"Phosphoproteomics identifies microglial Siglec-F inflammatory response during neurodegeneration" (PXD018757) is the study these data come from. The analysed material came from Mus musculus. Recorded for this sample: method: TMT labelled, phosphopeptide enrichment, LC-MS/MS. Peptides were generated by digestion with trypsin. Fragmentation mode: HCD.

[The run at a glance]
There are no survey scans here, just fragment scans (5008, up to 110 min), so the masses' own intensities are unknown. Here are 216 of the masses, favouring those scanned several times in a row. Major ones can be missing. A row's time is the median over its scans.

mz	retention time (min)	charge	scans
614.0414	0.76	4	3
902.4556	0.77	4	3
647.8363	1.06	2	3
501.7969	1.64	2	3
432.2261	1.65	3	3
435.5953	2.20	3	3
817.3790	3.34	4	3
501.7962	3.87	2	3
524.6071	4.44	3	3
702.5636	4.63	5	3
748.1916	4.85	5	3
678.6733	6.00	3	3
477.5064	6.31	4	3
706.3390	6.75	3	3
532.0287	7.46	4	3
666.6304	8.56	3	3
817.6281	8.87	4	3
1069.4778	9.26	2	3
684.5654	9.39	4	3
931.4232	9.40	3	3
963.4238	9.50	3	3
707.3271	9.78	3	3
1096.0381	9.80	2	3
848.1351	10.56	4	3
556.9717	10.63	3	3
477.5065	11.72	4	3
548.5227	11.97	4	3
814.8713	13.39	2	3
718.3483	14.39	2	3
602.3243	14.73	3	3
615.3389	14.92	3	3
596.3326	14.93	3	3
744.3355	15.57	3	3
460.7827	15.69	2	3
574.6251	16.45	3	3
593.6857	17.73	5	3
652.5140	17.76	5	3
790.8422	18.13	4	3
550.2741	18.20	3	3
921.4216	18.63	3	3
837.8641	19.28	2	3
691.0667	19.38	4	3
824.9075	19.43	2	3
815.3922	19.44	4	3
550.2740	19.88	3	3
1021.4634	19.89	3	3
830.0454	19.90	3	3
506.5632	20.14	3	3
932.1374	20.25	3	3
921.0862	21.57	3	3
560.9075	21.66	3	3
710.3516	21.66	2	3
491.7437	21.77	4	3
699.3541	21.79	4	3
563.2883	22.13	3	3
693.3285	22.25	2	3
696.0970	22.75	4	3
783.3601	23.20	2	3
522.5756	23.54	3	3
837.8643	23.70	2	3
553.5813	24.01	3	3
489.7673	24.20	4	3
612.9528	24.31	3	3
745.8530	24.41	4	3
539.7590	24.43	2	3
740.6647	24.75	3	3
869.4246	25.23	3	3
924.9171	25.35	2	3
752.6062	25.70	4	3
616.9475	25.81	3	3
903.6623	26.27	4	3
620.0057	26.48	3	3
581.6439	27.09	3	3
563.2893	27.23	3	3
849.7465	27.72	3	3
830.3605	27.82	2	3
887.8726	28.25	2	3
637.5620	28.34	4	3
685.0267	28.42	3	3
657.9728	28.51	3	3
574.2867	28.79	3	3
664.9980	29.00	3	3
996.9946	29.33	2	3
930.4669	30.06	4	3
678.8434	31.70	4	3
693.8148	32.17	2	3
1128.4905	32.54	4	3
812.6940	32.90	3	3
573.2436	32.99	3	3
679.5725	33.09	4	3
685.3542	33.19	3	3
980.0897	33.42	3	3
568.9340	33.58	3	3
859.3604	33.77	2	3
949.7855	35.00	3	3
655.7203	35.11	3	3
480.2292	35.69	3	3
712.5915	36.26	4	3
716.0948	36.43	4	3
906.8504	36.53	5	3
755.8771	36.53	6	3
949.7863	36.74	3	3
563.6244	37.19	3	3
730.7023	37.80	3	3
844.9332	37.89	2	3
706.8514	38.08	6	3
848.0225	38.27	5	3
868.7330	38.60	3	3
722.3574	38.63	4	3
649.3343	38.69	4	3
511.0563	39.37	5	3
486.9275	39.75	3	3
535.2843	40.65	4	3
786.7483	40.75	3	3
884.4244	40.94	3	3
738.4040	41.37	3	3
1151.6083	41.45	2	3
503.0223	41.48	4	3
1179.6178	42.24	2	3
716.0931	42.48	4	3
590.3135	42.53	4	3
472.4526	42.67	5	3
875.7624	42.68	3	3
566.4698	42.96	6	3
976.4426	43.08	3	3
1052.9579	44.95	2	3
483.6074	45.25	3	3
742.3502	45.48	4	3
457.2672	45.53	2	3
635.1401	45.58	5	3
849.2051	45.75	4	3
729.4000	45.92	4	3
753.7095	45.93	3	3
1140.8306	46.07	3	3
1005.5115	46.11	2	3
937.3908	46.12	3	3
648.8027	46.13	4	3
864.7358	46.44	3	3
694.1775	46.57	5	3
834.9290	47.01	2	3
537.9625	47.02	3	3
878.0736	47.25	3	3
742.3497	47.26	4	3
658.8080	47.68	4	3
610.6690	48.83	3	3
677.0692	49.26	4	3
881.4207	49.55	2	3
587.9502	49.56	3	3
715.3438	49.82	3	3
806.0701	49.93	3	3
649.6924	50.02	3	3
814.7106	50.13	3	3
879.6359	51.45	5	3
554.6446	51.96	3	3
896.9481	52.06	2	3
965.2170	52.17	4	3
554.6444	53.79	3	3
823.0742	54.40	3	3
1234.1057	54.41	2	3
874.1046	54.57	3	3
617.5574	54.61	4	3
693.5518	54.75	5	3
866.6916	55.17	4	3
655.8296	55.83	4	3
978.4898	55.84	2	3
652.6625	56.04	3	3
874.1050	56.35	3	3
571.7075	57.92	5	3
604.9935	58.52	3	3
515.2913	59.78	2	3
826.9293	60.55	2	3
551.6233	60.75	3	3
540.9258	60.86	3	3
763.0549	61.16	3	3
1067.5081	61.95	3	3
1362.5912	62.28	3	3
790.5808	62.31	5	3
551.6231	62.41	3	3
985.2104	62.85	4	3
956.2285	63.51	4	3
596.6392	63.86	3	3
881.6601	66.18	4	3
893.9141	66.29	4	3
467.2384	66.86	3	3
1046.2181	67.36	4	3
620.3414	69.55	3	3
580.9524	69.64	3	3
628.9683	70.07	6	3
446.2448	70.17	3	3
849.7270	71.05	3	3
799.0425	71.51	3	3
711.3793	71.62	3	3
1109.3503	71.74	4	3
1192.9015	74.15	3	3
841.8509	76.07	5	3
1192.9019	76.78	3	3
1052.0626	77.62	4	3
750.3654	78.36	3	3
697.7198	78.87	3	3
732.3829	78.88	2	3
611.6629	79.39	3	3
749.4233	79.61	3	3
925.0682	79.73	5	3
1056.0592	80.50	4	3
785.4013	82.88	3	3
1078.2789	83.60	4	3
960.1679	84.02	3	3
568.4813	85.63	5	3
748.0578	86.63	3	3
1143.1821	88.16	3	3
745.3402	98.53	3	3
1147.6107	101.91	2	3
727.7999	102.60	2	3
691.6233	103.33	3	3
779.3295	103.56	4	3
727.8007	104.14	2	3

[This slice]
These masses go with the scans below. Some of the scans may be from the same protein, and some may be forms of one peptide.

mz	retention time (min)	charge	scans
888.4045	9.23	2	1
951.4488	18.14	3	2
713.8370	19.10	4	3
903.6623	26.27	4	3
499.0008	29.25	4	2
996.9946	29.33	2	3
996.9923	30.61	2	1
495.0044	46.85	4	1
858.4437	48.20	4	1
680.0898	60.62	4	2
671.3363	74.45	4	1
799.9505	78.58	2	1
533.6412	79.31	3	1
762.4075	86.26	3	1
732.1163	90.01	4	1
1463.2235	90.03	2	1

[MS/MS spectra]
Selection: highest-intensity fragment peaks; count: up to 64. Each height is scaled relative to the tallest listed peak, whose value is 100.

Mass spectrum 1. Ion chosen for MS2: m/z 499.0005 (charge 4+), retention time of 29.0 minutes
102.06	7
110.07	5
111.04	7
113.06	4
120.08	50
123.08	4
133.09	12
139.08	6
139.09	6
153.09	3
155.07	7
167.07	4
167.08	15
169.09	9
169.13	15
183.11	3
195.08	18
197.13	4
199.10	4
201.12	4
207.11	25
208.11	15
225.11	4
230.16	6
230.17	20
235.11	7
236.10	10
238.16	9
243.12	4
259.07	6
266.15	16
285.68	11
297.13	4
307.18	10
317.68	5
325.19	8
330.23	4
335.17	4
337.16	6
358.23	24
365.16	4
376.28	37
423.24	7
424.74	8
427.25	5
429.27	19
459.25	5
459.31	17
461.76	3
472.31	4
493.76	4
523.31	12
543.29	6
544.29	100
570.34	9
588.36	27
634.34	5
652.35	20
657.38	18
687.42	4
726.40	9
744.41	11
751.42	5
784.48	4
First choice: (tmt)-QADLSFSS(ph)PVEM(ox)K(tmt)
Confidence: high
Lower-ranked matches: (tmt)-QADLSFS(ph)SPVEM(ox)K(tmt) [very low]
Localization is not certain.
Assignments, assuming the first: 102.06 Imm-E, 120.08 Imm-F, 169.13 internal PV-CO, 183.11 internal LS-H2O, 197.13 internal PV, 201.12 internal LS, 207.11 internal SF-CO, 230.17 tag ion, 235.11 internal SF, 317.68 y3-H2O^2+, 330.23 a1, 358.23 b1, 376.28 y1, 424.74 y5^2+, 429.27 b2, 459.25 y6-H3PO4^2+, 459.31 y2-CH4SO, 523.31 y2, 544.29 b3, 588.36 y3-CH4SO, 634.34 y3-H2O, 652.35 y3, 657.38 b4, 687.42 y4-CH4SO, 726.40 b5-H2O, 744.41 b5, 751.42 y4, 784.48 y5-CH4SO

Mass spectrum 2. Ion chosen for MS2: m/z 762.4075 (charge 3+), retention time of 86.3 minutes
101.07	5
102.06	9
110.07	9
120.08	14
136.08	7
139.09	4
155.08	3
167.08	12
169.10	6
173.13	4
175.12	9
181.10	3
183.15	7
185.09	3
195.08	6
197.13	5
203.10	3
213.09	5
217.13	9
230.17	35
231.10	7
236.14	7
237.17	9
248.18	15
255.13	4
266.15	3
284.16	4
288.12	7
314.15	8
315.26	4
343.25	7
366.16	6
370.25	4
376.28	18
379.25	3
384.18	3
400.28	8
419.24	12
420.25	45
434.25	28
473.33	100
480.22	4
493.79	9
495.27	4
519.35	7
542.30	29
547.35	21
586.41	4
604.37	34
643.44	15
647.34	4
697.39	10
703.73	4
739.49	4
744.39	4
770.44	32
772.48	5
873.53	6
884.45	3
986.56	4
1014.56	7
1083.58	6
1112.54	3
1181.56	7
First choice: no reliable match

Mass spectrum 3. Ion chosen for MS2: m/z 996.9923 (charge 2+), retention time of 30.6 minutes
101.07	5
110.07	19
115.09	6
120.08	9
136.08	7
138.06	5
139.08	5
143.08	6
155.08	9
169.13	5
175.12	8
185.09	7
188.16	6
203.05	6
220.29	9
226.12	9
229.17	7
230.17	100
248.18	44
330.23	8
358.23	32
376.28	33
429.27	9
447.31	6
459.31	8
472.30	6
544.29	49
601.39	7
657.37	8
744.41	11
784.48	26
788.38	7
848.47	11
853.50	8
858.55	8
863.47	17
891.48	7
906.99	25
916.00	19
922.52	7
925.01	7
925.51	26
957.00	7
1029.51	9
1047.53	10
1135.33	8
Same neutral mass as scan 1, in a different charge state, but 2 min later. Shared peaks include that scan's b1, b2, b3, b4, b5 and y1.
First choice: (tmt)-QADLSFSS(ph)PVEM(ox)K(tmt)
Confidence: moderate
Lower-ranked matches: (tmt)-QADLSFS(ph)SPVEM(ox)K(tmt) [very low]
Localization is not certain.
Assignments, assuming the first: 101.07 Imm-Q, 120.08 Imm-F, 230.17 tag ion, 330.23 a1, 358.23 b1, 376.28 y1, 429.27 b2, 459.31 y2-CH4SO, 544.29 b3, 657.37 b4, 744.41 b5, 784.48 y5-CH4SO, 848.47 y5, 891.48 b6, 1047.53 b8-H3PO4

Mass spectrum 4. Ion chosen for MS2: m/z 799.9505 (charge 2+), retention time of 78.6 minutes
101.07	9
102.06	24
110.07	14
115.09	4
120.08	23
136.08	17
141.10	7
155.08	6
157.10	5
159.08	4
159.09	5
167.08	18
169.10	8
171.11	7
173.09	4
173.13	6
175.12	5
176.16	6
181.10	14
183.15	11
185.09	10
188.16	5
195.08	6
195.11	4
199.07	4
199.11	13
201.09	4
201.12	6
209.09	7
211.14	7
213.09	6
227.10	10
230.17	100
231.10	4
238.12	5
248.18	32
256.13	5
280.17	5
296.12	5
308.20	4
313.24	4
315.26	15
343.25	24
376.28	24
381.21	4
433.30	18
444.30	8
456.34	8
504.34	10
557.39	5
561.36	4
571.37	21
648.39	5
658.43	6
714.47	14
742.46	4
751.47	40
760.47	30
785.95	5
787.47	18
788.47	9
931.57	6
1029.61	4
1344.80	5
First choice: (tmt)-LLDFS(ph)PIQK(tmt)
Confidence: very high
Lower-ranked matches: none
Assignments: 101.07 Imm-Q, 120.08 Imm-F, 230.17 tag ion, 315.26 a1, 343.25 b1, 376.28 y1, 456.34 b2, 504.34 y2, 571.37 b3, 714.47 y4

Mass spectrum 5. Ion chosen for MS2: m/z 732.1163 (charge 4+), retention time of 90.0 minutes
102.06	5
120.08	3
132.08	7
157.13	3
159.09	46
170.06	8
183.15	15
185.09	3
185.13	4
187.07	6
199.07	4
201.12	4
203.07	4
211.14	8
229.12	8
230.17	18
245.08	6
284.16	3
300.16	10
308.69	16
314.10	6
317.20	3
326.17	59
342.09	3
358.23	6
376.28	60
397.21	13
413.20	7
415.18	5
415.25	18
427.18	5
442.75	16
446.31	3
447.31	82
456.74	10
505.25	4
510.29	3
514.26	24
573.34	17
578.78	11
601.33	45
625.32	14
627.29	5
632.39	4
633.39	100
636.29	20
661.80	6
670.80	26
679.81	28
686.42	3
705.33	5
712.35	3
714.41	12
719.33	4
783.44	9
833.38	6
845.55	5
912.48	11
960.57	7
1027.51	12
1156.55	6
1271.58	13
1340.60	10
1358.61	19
First choice: (tmt)-GAGWLS(ph)EDEDSPLDALDLVWAK(tmt)
Confidence: very high
Lower-ranked matches: none
Assignments: 102.06 Imm-E, 157.13 internal AL-CO, 159.09 Imm-W, 183.15 internal PL-CO, 185.09 internal SP, 185.13 internal AL, 187.07 internal DA, 201.12 internal LD-CO, 203.07 internal DS, 211.14 internal PL, 229.12 internal LD, 230.17 tag ion, 245.08 internal ED, 300.16 internal LDA, 308.69 y3-NH3^2+, 317.20 y3^2+, 326.17 internal PLD, 358.23 b2, 376.28 y1, 397.21 internal PLDA, 413.20 internal DSPL, 415.18 internal DALD, 415.25 b3, 447.31 y2, 510.29 internal PLDAL, 573.34 a4, 601.33 b4, 625.32 internal PLDALD, 633.39 y3, 686.42 a5, 714.41 b5, 783.44 b6-H3PO4, 845.55 y5, 912.48 b7-H3PO4, 960.57 y6, 1027.51 b8-H3PO4, 1156.55 b9-H3PO4, 1271.58 b10-H3PO4, 1358.61 b11-H3PO4

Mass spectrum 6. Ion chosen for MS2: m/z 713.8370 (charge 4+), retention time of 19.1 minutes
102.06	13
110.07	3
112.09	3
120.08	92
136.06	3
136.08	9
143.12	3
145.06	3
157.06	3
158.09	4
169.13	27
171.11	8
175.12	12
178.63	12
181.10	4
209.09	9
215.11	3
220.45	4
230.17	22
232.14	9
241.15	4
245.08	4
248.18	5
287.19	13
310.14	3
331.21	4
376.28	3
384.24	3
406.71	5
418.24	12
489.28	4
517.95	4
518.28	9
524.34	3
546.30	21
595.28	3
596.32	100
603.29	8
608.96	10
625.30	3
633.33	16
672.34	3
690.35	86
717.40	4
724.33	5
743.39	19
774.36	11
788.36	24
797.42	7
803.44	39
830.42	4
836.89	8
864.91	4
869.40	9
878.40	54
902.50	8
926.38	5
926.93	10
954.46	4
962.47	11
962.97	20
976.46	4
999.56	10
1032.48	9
First choice: (tmt)-GPPDFSSDEEREPT(ph)PVLGSGASVGR
Confidence: very high
Lower-ranked matches: none
Assignments: 102.06 Imm-E, 112.09 Imm-R-NH3, 120.08 Imm-F, 143.12 internal LG-CO, 145.06 internal GS, 158.09 y1-NH3, 171.11 internal LG, 175.12 y1, 215.11 y2-NH3, 230.17 tag ion, 232.14 y2, 245.08 internal DE, 287.19 b1, 310.14 internal PPD, 331.21 y3, 384.24 b2, 418.24 y4, 489.28 y5, 546.30 y6, 596.32 b4, 633.33 y7, 672.34 y8-H2O, 690.35 y8, 743.39 b5, 788.36 b12^2+, 797.42 y16-H3PO4^2+, 803.44 y9, 830.42 b6, 836.89 b13^2+, 878.40 b14-H3PO4^2+, 902.50 y10, 926.93 b15-H3PO4^2+, 962.97 y19-H3PO4^2+, 976.46 b16-H3PO4^2+, 999.56 y11, 1032.48 b8

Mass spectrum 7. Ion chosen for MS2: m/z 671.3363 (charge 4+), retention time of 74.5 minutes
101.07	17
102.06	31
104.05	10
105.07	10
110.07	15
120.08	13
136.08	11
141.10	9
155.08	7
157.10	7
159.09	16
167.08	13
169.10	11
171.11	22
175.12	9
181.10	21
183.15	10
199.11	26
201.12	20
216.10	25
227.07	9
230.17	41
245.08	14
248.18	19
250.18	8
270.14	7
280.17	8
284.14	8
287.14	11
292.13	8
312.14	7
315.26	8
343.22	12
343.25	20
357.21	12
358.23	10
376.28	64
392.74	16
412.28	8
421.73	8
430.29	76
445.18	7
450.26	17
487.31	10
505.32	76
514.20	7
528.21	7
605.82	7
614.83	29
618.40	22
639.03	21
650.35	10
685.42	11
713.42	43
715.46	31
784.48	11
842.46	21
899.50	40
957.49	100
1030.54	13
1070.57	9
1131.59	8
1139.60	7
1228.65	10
First choice: (tmt)-LSPWEDLSQAPTMDS(ph)PLEK(tmt)
Confidence: very high
Lower-ranked matches: none
Assignments: 101.07 Imm-Q, 102.06 Imm-E, 104.05 Imm-M, 141.10 internal AP-CO, 159.09 Imm-W, 169.10 internal AP, 171.11 internal PT-CO, 181.10 internal PT-H2O, 199.11 internal PT, 201.12 internal LS, 216.10 internal SQ, 227.07 internal ED-H2O, 230.17 tag ion, 245.08 internal ED, 270.14 internal APT, 284.14 internal PW, 287.14 internal SQA, 315.26 a1, 343.25 b1, 358.23 y4^2+, 376.28 y1, 392.74 y5-H3PO4^2+, 412.28 b2-H2O, 430.29 b2, 445.18 internal PTMD, 450.26 y6-H3PO4^2+, 487.31 y2-H2O, 505.32 y2, 528.21 internal PWED, 614.83 y9-H3PO4^2+, 618.40 y3, 650.35 y10-H3PO4^2+, 685.42 a4, 713.42 b4, 715.46 y4, 784.48 y5-H3PO4, 842.46 b5, 899.50 y6-H3PO4, 957.49 b6, 1030.54 y7-H3PO4, 1070.57 b7, 1131.59 y8-H3PO4, 1139.60 b8-H2O, 1228.65 y9-H3PO4

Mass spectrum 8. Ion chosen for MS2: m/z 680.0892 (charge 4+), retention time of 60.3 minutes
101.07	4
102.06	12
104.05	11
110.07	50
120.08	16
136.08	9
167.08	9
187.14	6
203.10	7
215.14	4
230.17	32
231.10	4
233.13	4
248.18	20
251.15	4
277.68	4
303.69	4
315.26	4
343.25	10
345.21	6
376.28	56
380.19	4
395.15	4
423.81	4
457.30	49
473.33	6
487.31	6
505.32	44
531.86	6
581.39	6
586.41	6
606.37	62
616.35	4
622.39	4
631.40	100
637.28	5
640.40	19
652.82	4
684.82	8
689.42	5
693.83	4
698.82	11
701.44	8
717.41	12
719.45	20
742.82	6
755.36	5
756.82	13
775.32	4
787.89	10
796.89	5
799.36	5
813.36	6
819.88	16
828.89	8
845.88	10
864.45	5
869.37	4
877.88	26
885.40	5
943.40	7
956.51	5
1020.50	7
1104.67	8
First choice: (tmt)-INPYM(ox)SS(ph)PC(cam)HIEMILTEK(tmt)
Confidence: moderate
Lower-ranked matches: (tmt)-INPYM(ox)S(ph)SPC(cam)HIEMILTEK(tmt) [very low]
Localization is not certain.
Assignments, assuming the first: 102.06 Imm-E, 104.05 Imm-M, 110.07 Imm-H, 136.08 Imm-Y, 187.14 internal LT-CO, 203.10 internal TE-CO, 215.14 internal LT, 230.17 tag ion, 231.10 internal TE, 251.15 internal HI, 303.69 y3^2+, 315.26 a1, 343.25 b1, 376.28 y1, 380.19 internal HIE, 395.15 internal PC(cam)H, 457.30 b2, 487.31 y2-H2O, 505.32 y2, 606.37 y3, 637.28 internal PC(cam)HIE, 689.42 a4, 701.44 y4-H2O, 717.41 b4, 719.45 y4, 756.82 b10^2+, 813.36 b11^2+, 828.89 b12-H3PO4^2+, 864.45 b5, 869.37 b12-NH3^2+, 877.88 b12^2+, 943.40 b13^2+, 1020.50 b7-H3PO4

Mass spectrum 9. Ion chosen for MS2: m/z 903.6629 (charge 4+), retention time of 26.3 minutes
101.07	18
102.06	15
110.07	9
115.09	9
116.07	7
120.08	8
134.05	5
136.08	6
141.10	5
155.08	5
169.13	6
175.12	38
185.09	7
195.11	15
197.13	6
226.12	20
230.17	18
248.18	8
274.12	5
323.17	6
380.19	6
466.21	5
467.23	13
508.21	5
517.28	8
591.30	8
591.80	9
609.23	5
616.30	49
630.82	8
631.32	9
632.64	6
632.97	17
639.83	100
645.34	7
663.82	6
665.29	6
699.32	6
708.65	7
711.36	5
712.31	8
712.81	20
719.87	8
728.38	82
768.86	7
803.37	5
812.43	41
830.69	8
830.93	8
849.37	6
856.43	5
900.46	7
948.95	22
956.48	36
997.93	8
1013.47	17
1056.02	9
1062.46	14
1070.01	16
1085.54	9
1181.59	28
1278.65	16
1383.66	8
First choice: (tmt)-TGEQT(ph)PPHEHIC(cam)LS(ph)DELPPQGSPVPTQDR
Confidence: high
Lower-ranked matches: none
Assignments: 101.07 Imm-Q, 102.06 Imm-E, 110.07 Imm-H, 169.13 internal PV-CO, 175.12 y1, 185.09 internal SP, 195.11 internal PP, 197.13 internal PV, 226.12 internal PQ, 230.17 tag ion, 274.12 internal IC(cam), 323.17 internal PPQ, 380.19 internal EHI, 467.23 internal PPQGS, 517.28 b3, 591.30 y11^2+, 591.80 y11^2+ isotope, 616.30 y5, 630.82 y12-H2O^2+, 631.32 y12-H2O^2+ isotope, 639.83 y12^2+, 645.34 b4, 711.36 internal PPHEHI, 712.31 b10^2+, 719.87 b11-H3PO4^2+, 728.38 b5-H3PO4, 768.86 b11^2+, 812.43 y7, 856.43 b13-H3PO4^2+, 956.48 y9, 1181.59 y11, 1278.65 y12

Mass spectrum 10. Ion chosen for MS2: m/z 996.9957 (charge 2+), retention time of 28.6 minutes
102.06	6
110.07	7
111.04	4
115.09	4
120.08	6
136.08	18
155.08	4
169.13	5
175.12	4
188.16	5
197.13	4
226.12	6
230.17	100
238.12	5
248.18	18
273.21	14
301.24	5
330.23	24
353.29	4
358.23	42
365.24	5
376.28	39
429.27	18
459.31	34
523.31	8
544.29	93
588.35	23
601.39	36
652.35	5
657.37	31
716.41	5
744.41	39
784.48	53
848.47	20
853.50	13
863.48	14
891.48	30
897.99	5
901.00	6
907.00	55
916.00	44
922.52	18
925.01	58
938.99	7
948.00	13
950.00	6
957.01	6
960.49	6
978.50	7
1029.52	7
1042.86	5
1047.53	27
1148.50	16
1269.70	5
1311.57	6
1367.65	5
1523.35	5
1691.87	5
The same neutral mass as scan 1, in a different charge state and at about the same time. Shared peaks include scan 1's b1, b2, b3, b4, b5, y1, y2 and y3.
First choice: (tmt)-QADLSFSS(ph)PVEM(ox)K(tmt)
Confidence: high
Lower-ranked matches: none
Assignments: 102.06 Imm-E, 120.08 Imm-F, 230.17 tag ion, 330.23 a1, 358.23 b1, 376.28 y1, 429.27 b2, 459.31 y2-CH4SO, 523.31 y2, 544.29 b3, 588.35 y3-CH4SO, 652.35 y3, 657.37 b4, 716.41 a5, 744.41 b5, 784.48 y5-CH4SO, 848.47 y5, 863.48 a6, 891.48 b6, 948.00 parent-H3PO4^2+, 960.49 b7-H2O, 978.50 b7, 1047.53 b8-H3PO4

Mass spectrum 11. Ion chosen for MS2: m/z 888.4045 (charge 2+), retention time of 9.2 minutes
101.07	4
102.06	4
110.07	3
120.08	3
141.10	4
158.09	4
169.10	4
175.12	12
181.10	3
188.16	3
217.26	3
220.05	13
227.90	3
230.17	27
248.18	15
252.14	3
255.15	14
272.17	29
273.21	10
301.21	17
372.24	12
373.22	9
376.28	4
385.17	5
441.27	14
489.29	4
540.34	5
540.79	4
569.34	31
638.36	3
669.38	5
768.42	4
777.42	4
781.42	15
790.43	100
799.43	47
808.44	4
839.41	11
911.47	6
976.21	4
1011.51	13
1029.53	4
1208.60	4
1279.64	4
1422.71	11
First choice: (tmt)-AAS(ph)VEC(cam)IS(ph)PVTPR
Confidence: very high
Lower-ranked matches: none
Assignments: 102.06 Imm-E, 158.09 y1-NH3, 175.12 y1, 230.17 tag ion, 255.15 y2-NH3, 272.17 y2, 273.21 a1, 301.21 b1, 372.24 b2, 373.22 y3, 441.27 b3-H3PO4, 540.34 b4-H3PO4, 569.34 y5, 638.36 y6-H3PO4, 669.38 b5-H3PO4, 839.41 parent-H3PO4^2+, 911.47 y8-H3PO4

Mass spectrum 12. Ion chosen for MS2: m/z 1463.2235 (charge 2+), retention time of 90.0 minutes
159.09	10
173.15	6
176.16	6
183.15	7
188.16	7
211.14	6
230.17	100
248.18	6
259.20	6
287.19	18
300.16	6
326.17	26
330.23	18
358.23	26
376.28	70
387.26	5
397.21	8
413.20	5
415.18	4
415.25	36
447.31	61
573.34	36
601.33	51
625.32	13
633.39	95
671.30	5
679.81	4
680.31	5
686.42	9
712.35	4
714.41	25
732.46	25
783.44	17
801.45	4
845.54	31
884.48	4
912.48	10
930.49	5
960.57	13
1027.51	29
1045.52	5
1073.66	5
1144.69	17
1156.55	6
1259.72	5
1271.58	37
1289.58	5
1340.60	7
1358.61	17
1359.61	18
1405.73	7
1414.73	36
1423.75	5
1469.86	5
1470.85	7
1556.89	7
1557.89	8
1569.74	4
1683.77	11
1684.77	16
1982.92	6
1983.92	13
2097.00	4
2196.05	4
The same neutral mass as scan 5, at another charge and at about the same time. A modification may sit on another residue here, which would move the fragments between the two sites. The peaks in common include scan 5's b3, b4, b5, y1, y2, y3, y5 and y6.
First choice: (tmt)-GAGWLSEDEDS(ph)PLDALDLVWAK(tmt)
Confidence: high
Lower-ranked matches: (tmt)-GAGWLS(ph)EDEDSPLDALDLVWAK(tmt) [very low]
Localization is not certain.
Assignments, assuming the first: 159.09 Imm-W, 183.15 internal PL-CO, 211.14 internal PL, 230.17 tag ion, 259.20 a1, 287.19 b1, 300.16 internal LDA, 326.17 internal PLD, 330.23 a2, 358.23 b2, 376.28 y1, 387.26 a3, 397.21 internal PLDA, 415.18 internal DALD, 415.25 b3, 447.31 y2, 573.34 a4, 601.33 b4, 625.32 internal PLDALD, 633.39 y3, 686.42 a5, 714.41 b5, 732.46 y4, 783.44 b6-H2O, 801.45 b6, 845.54 y5, 912.48 b7-H2O, 930.49 b7, 960.57 y6, 1027.51 b8-H2O, 1045.52 b8, 1073.66 y7, 1144.69 y8, 1156.55 b9-H2O, 1259.72 y9, 1271.58 b10-H2O, 1289.58 b10, 1358.61 b11-H3PO4, 1359.61 b11-H3PO4 isotope, 1469.86 y11, 1470.85 y11 isotope, 1683.77 b14-H3PO4, 1684.77 b14-H3PO4 isotope, 1982.92 b17-H3PO4, 1983.92 b17-H3PO4 isotope

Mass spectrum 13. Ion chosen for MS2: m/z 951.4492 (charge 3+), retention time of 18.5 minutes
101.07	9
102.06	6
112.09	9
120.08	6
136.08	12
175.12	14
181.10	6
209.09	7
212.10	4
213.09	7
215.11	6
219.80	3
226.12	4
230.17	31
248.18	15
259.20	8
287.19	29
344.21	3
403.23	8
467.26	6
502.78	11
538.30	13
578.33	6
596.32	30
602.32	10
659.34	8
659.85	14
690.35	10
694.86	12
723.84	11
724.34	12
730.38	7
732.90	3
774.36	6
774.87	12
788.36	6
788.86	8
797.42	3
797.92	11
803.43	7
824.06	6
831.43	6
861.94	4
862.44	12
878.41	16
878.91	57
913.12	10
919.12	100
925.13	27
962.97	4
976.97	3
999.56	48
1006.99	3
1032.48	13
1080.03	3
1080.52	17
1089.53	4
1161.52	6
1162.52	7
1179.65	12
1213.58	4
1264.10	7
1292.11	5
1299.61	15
The same neutral mass as scan 6, at another charge. The peaks in common include that scan's b1, b4, b8, b12^2+, y1, y8, y9 and y11.
First choice: (tmt)-GPPDFSSDEEREPT(ph)PVLGSGASVGR
Confidence: very high
Lower-ranked matches: none
Assignments: 102.06 Imm-E, 112.09 Imm-R-NH3, 120.08 Imm-F, 175.12 y1, 215.11 y2-NH3, 230.17 tag ion, 259.20 a1, 287.19 b1, 596.32 b4, 690.35 y8, 723.84 b11^2+, 724.34 b11^2+ isotope, 732.90 y15-H3PO4^2+, 788.36 b12^2+, 788.86 b12^2+ isotope, 797.42 y16-H3PO4^2+, 803.43 y9, 861.94 y17-H3PO4^2+, 878.41 b14-H3PO4^2+, 962.97 y19-H3PO4^2+, 999.56 y11, 1032.48 b8, 1080.03 y21-H3PO4^2+, 1161.52 b9, 1162.52 b9 isotope, 1179.65 y13-H3PO4

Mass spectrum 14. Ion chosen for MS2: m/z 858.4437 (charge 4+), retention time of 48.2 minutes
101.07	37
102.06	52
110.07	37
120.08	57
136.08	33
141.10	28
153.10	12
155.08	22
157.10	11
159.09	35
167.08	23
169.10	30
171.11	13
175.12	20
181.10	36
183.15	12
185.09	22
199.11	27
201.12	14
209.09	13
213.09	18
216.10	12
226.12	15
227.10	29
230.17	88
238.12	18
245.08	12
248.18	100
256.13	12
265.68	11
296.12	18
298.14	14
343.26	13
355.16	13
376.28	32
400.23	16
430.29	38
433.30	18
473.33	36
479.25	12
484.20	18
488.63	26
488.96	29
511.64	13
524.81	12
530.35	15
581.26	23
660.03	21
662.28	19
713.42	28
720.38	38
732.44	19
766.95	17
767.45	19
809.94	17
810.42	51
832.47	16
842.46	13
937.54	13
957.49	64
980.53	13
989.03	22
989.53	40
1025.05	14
Compared with scan 7, this peptide measures about 748.43 Da heavier. Shared peaks include scan 7's b1, b2, b4, b5 and b6. Moved by the same mass, divided by the ion's charge: that scan's y4^2+ to 732.44 (y11^2+ here).
First choice: (tmt)-LSPWEDLSQAPTMDS(ph)PLEK(tmt)NPRPAGR
Confidence: high
Lower-ranked matches: none
Assignments: 101.07 Imm-Q, 102.06 Imm-E, 159.09 Imm-W, 175.12 y1, 230.17 tag ion, 343.26 b1, 400.23 y4, 430.29 b2, 488.63 y11^3+, 488.96 y11^3+ isotope, 713.42 b4, 732.44 y11^2+, 766.95 y12-H3PO4^2+, 767.45 y12-H3PO4^2+ isotope, 842.46 b5, 957.49 b6, 989.03 y16-H3PO4^2+, 989.53 y16-H3PO4^2+ isotope

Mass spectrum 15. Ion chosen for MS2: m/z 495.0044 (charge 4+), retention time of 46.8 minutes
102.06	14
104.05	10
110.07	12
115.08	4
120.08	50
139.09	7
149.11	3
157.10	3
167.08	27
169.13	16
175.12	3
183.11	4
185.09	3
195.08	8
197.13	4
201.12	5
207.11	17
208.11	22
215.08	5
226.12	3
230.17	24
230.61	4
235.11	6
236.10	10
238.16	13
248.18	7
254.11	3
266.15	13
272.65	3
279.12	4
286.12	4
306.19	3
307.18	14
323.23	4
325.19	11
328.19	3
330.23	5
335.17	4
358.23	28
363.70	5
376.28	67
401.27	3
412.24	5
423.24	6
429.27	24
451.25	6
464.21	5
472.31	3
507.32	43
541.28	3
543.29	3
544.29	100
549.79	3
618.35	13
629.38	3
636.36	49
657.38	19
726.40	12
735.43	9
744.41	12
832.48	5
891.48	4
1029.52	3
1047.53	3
Compared with scan 1, the neutral mass is about 15.98 Da lighter. The peaks in common include scan 1's b1, b2, b3, b4, b5 and y1. Moved by the same mass: that scan's y2 to 507.32, y3 to 636.36, y4 to 735.43.
First choice: (tmt)-QADLSFSS(ph)PVEMK(tmt)
Confidence: high
Lower-ranked matches: none
Assignments: 102.06 Imm-E, 104.05 Imm-M, 120.08 Imm-F, 169.13 internal PV-CO, 183.11 internal LS-H2O, 197.13 internal PV, 201.12 internal LS, 207.11 internal SF-CO, 230.17 tag ion, 235.11 internal SF, 330.23 a1, 358.23 b1, 376.28 y1, 401.27 a2, 412.24 b2-NH3, 429.27 b2, 451.25 y6-H3PO4^2+, 507.32 y2, 544.29 b3, 618.35 y3-H2O, 629.38 a4, 636.36 y3, 657.38 b4, 726.40 b5-H2O, 735.43 y4, 744.41 b5, 832.48 y5, 891.48 b6, 1047.53 b8-H3PO4

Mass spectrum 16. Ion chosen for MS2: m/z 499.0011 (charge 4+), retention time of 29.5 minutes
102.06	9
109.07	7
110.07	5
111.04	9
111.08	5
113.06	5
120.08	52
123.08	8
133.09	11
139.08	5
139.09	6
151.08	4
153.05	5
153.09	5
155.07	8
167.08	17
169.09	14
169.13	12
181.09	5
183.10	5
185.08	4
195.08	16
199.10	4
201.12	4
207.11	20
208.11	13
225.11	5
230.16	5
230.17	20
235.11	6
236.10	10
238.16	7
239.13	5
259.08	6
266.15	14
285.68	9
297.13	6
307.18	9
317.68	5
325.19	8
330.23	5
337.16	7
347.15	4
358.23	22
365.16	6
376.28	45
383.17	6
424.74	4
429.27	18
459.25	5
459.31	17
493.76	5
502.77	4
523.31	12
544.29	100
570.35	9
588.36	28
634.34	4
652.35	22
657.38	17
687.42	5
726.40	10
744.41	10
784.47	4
Same neutral mass as scan 10, at another charge. Shared peaks include that scan's b1, b2, b3, b4, b5, y1, y2 and y3.
First choice: (tmt)-QADLSFSS(ph)PVEM(ox)K(tmt)
Confidence: high
Lower-ranked matches: none
Assignments: 102.06 Imm-E, 120.08 Imm-F, 201.12 internal LS, 207.11 internal SF-CO, 230.17 tag ion, 235.11 internal SF, 317.68 y3-H2O^2+, 330.23 a1, 358.23 b1, 376.28 y1, 424.74 y5^2+, 429.27 b2, 459.25 y6-H3PO4^2+, 459.31 y2-CH4SO, 502.77 y7-H3PO4^2+, 523.31 y2, 544.29 b3, 588.36 y3-CH4SO, 634.34 y3-H2O, 652.35 y3, 657.38 b4, 687.42 y4-CH4SO, 726.40 b5-H2O, 744.41 b5, 784.47 y5-CH4SO

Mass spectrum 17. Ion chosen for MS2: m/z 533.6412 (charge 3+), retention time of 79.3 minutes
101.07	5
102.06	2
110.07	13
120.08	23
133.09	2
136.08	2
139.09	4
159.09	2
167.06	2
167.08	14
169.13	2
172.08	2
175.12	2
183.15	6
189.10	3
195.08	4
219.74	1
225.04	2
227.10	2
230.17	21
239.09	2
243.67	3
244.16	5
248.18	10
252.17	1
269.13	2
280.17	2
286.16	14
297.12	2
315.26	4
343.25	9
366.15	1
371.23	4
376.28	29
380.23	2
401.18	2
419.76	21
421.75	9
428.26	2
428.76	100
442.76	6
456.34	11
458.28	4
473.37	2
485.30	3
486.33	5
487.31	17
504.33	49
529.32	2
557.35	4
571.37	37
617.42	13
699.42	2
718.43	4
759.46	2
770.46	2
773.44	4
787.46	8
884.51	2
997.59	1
Same neutral mass as scan 4, at another charge. The peaks in common include that scan's b1, b2, b3, y1 and y2.
First choice: (tmt)-LLDFS(ph)PIQK(tmt)
Confidence: very high
Lower-ranked matches: none
Assignments: 101.07 Imm-Q, 120.08 Imm-F, 230.17 tag ion, 244.16 y2-NH3^2+, 315.26 a1, 343.25 b1, 376.28 y1, 456.34 b2, 486.33 y2-H2O, 487.31 y2-NH3, 504.33 y2, 571.37 b3, 617.42 y3, 718.43 b4, 787.46 b5-H3PO4, 884.51 b6-H3PO4, 997.59 b7-H3PO4

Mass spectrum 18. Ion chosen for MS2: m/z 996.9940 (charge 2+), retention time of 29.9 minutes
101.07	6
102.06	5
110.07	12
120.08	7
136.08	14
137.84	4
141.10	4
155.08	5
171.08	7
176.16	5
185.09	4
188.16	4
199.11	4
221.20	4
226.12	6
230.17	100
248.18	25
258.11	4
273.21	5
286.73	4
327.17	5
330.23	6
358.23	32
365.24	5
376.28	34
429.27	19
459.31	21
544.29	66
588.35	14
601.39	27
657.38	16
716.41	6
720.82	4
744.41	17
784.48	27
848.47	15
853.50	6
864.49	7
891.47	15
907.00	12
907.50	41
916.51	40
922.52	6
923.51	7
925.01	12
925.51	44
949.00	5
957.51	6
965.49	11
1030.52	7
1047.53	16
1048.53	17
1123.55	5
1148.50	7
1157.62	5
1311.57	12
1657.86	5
The same neutral mass as scan 1, at another charge. The peaks in common include scan 1's b1, b2, b3, b4, b5 and y1.
First choice: (tmt)-QADLSFSS(ph)PVEM(ox)K(tmt)
Confidence: moderate
Lower-ranked matches: (tmt)-QADLSFS(ph)SPVEM(ox)K(tmt) [very low]
Localization is not certain.
Assignments, assuming the first: 101.07 Imm-Q, 102.06 Imm-E, 120.08 Imm-F, 230.17 tag ion, 330.23 a1, 358.23 b1, 376.28 y1, 429.27 b2, 459.31 y2-CH4SO, 544.29 b3, 588.35 y3-CH4SO, 657.38 b4, 716.41 a5, 744.41 b5, 784.48 y5-CH4SO, 848.47 y5, 891.47 b6, 1047.53 b8-H3PO4, 1048.53 b8-H3PO4 isotope

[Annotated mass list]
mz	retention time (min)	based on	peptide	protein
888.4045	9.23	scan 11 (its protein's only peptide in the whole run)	(tmt)-AAS(ph)VEC(cam)IS(ph)PVTPR	Shc3 (rests on one peptide)
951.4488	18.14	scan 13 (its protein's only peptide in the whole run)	(tmt)-GPPDFSSDEEREPT(ph)PVLGSGASVGR	Tmpo (rests on one peptide)
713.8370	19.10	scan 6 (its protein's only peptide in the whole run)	(tmt)-GPPDFSSDEEREPT(ph)PVLGSGASVGR	Tmpo (rests on one peptide)
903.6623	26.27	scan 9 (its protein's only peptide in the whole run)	(tmt)-TGEQT(ph)PPHEHIC(cam)LS(ph)DELPPQGSPVPTQDR	Mapk8ip1 (rests on one peptide)
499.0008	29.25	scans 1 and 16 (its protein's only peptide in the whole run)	(tmt)-QADLSFSS(ph)PVEM(ox)K(tmt)	Hnrnpc (rests on one peptide)
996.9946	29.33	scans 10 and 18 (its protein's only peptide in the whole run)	(tmt)-QADLSFSS(ph)PVEM(ox)K(tmt)	Hnrnpc (rests on one peptide)
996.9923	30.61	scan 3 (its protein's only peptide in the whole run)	(tmt)-QADLSFSS(ph)PVEM(ox)K(tmt) (site uncertain)	Hnrnpc (rests on one peptide)
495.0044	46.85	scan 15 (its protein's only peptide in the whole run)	(tmt)-QADLSFSS(ph)PVEMK(tmt)	Hnrnpc (rests on one peptide)
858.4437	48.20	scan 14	(tmt)-LSPWEDLSQAPTMDS(ph)PLEK(tmt)NPRPAGR	Plppr2
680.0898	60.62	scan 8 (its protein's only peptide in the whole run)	(tmt)-INPYM(ox)SS(ph)PC(cam)HIEMILTEK(tmt) (site uncertain)	Rpl17 (rests on one peptide)
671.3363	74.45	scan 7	(tmt)-LSPWEDLSQAPTMDS(ph)PLEK(tmt)	Plppr2
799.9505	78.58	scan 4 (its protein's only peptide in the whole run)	(tmt)-LLDFS(ph)PIQK(tmt)	Rpgr (rests on one peptide)
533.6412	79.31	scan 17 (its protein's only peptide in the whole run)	(tmt)-LLDFS(ph)PIQK(tmt)	Rpgr (rests on one peptide)
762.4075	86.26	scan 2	not assigned	-
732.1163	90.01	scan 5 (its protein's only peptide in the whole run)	(tmt)-GAGWLS(ph)EDEDSPLDALDLVWAK(tmt)	Brpf1 (rests on one peptide)
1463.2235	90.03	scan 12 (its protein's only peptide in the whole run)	(tmt)-GAGWLSEDEDS(ph)PLDALDLVWAK(tmt) (site uncertain)	Brpf1 (rests on one peptide)

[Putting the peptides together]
- Scans 7 and 14: 2 peptides of Phospholipid phosphatase-related protein type 2 (Plppr2, Q8VCY8). These scans cover residues 298-323 of its 343 residues.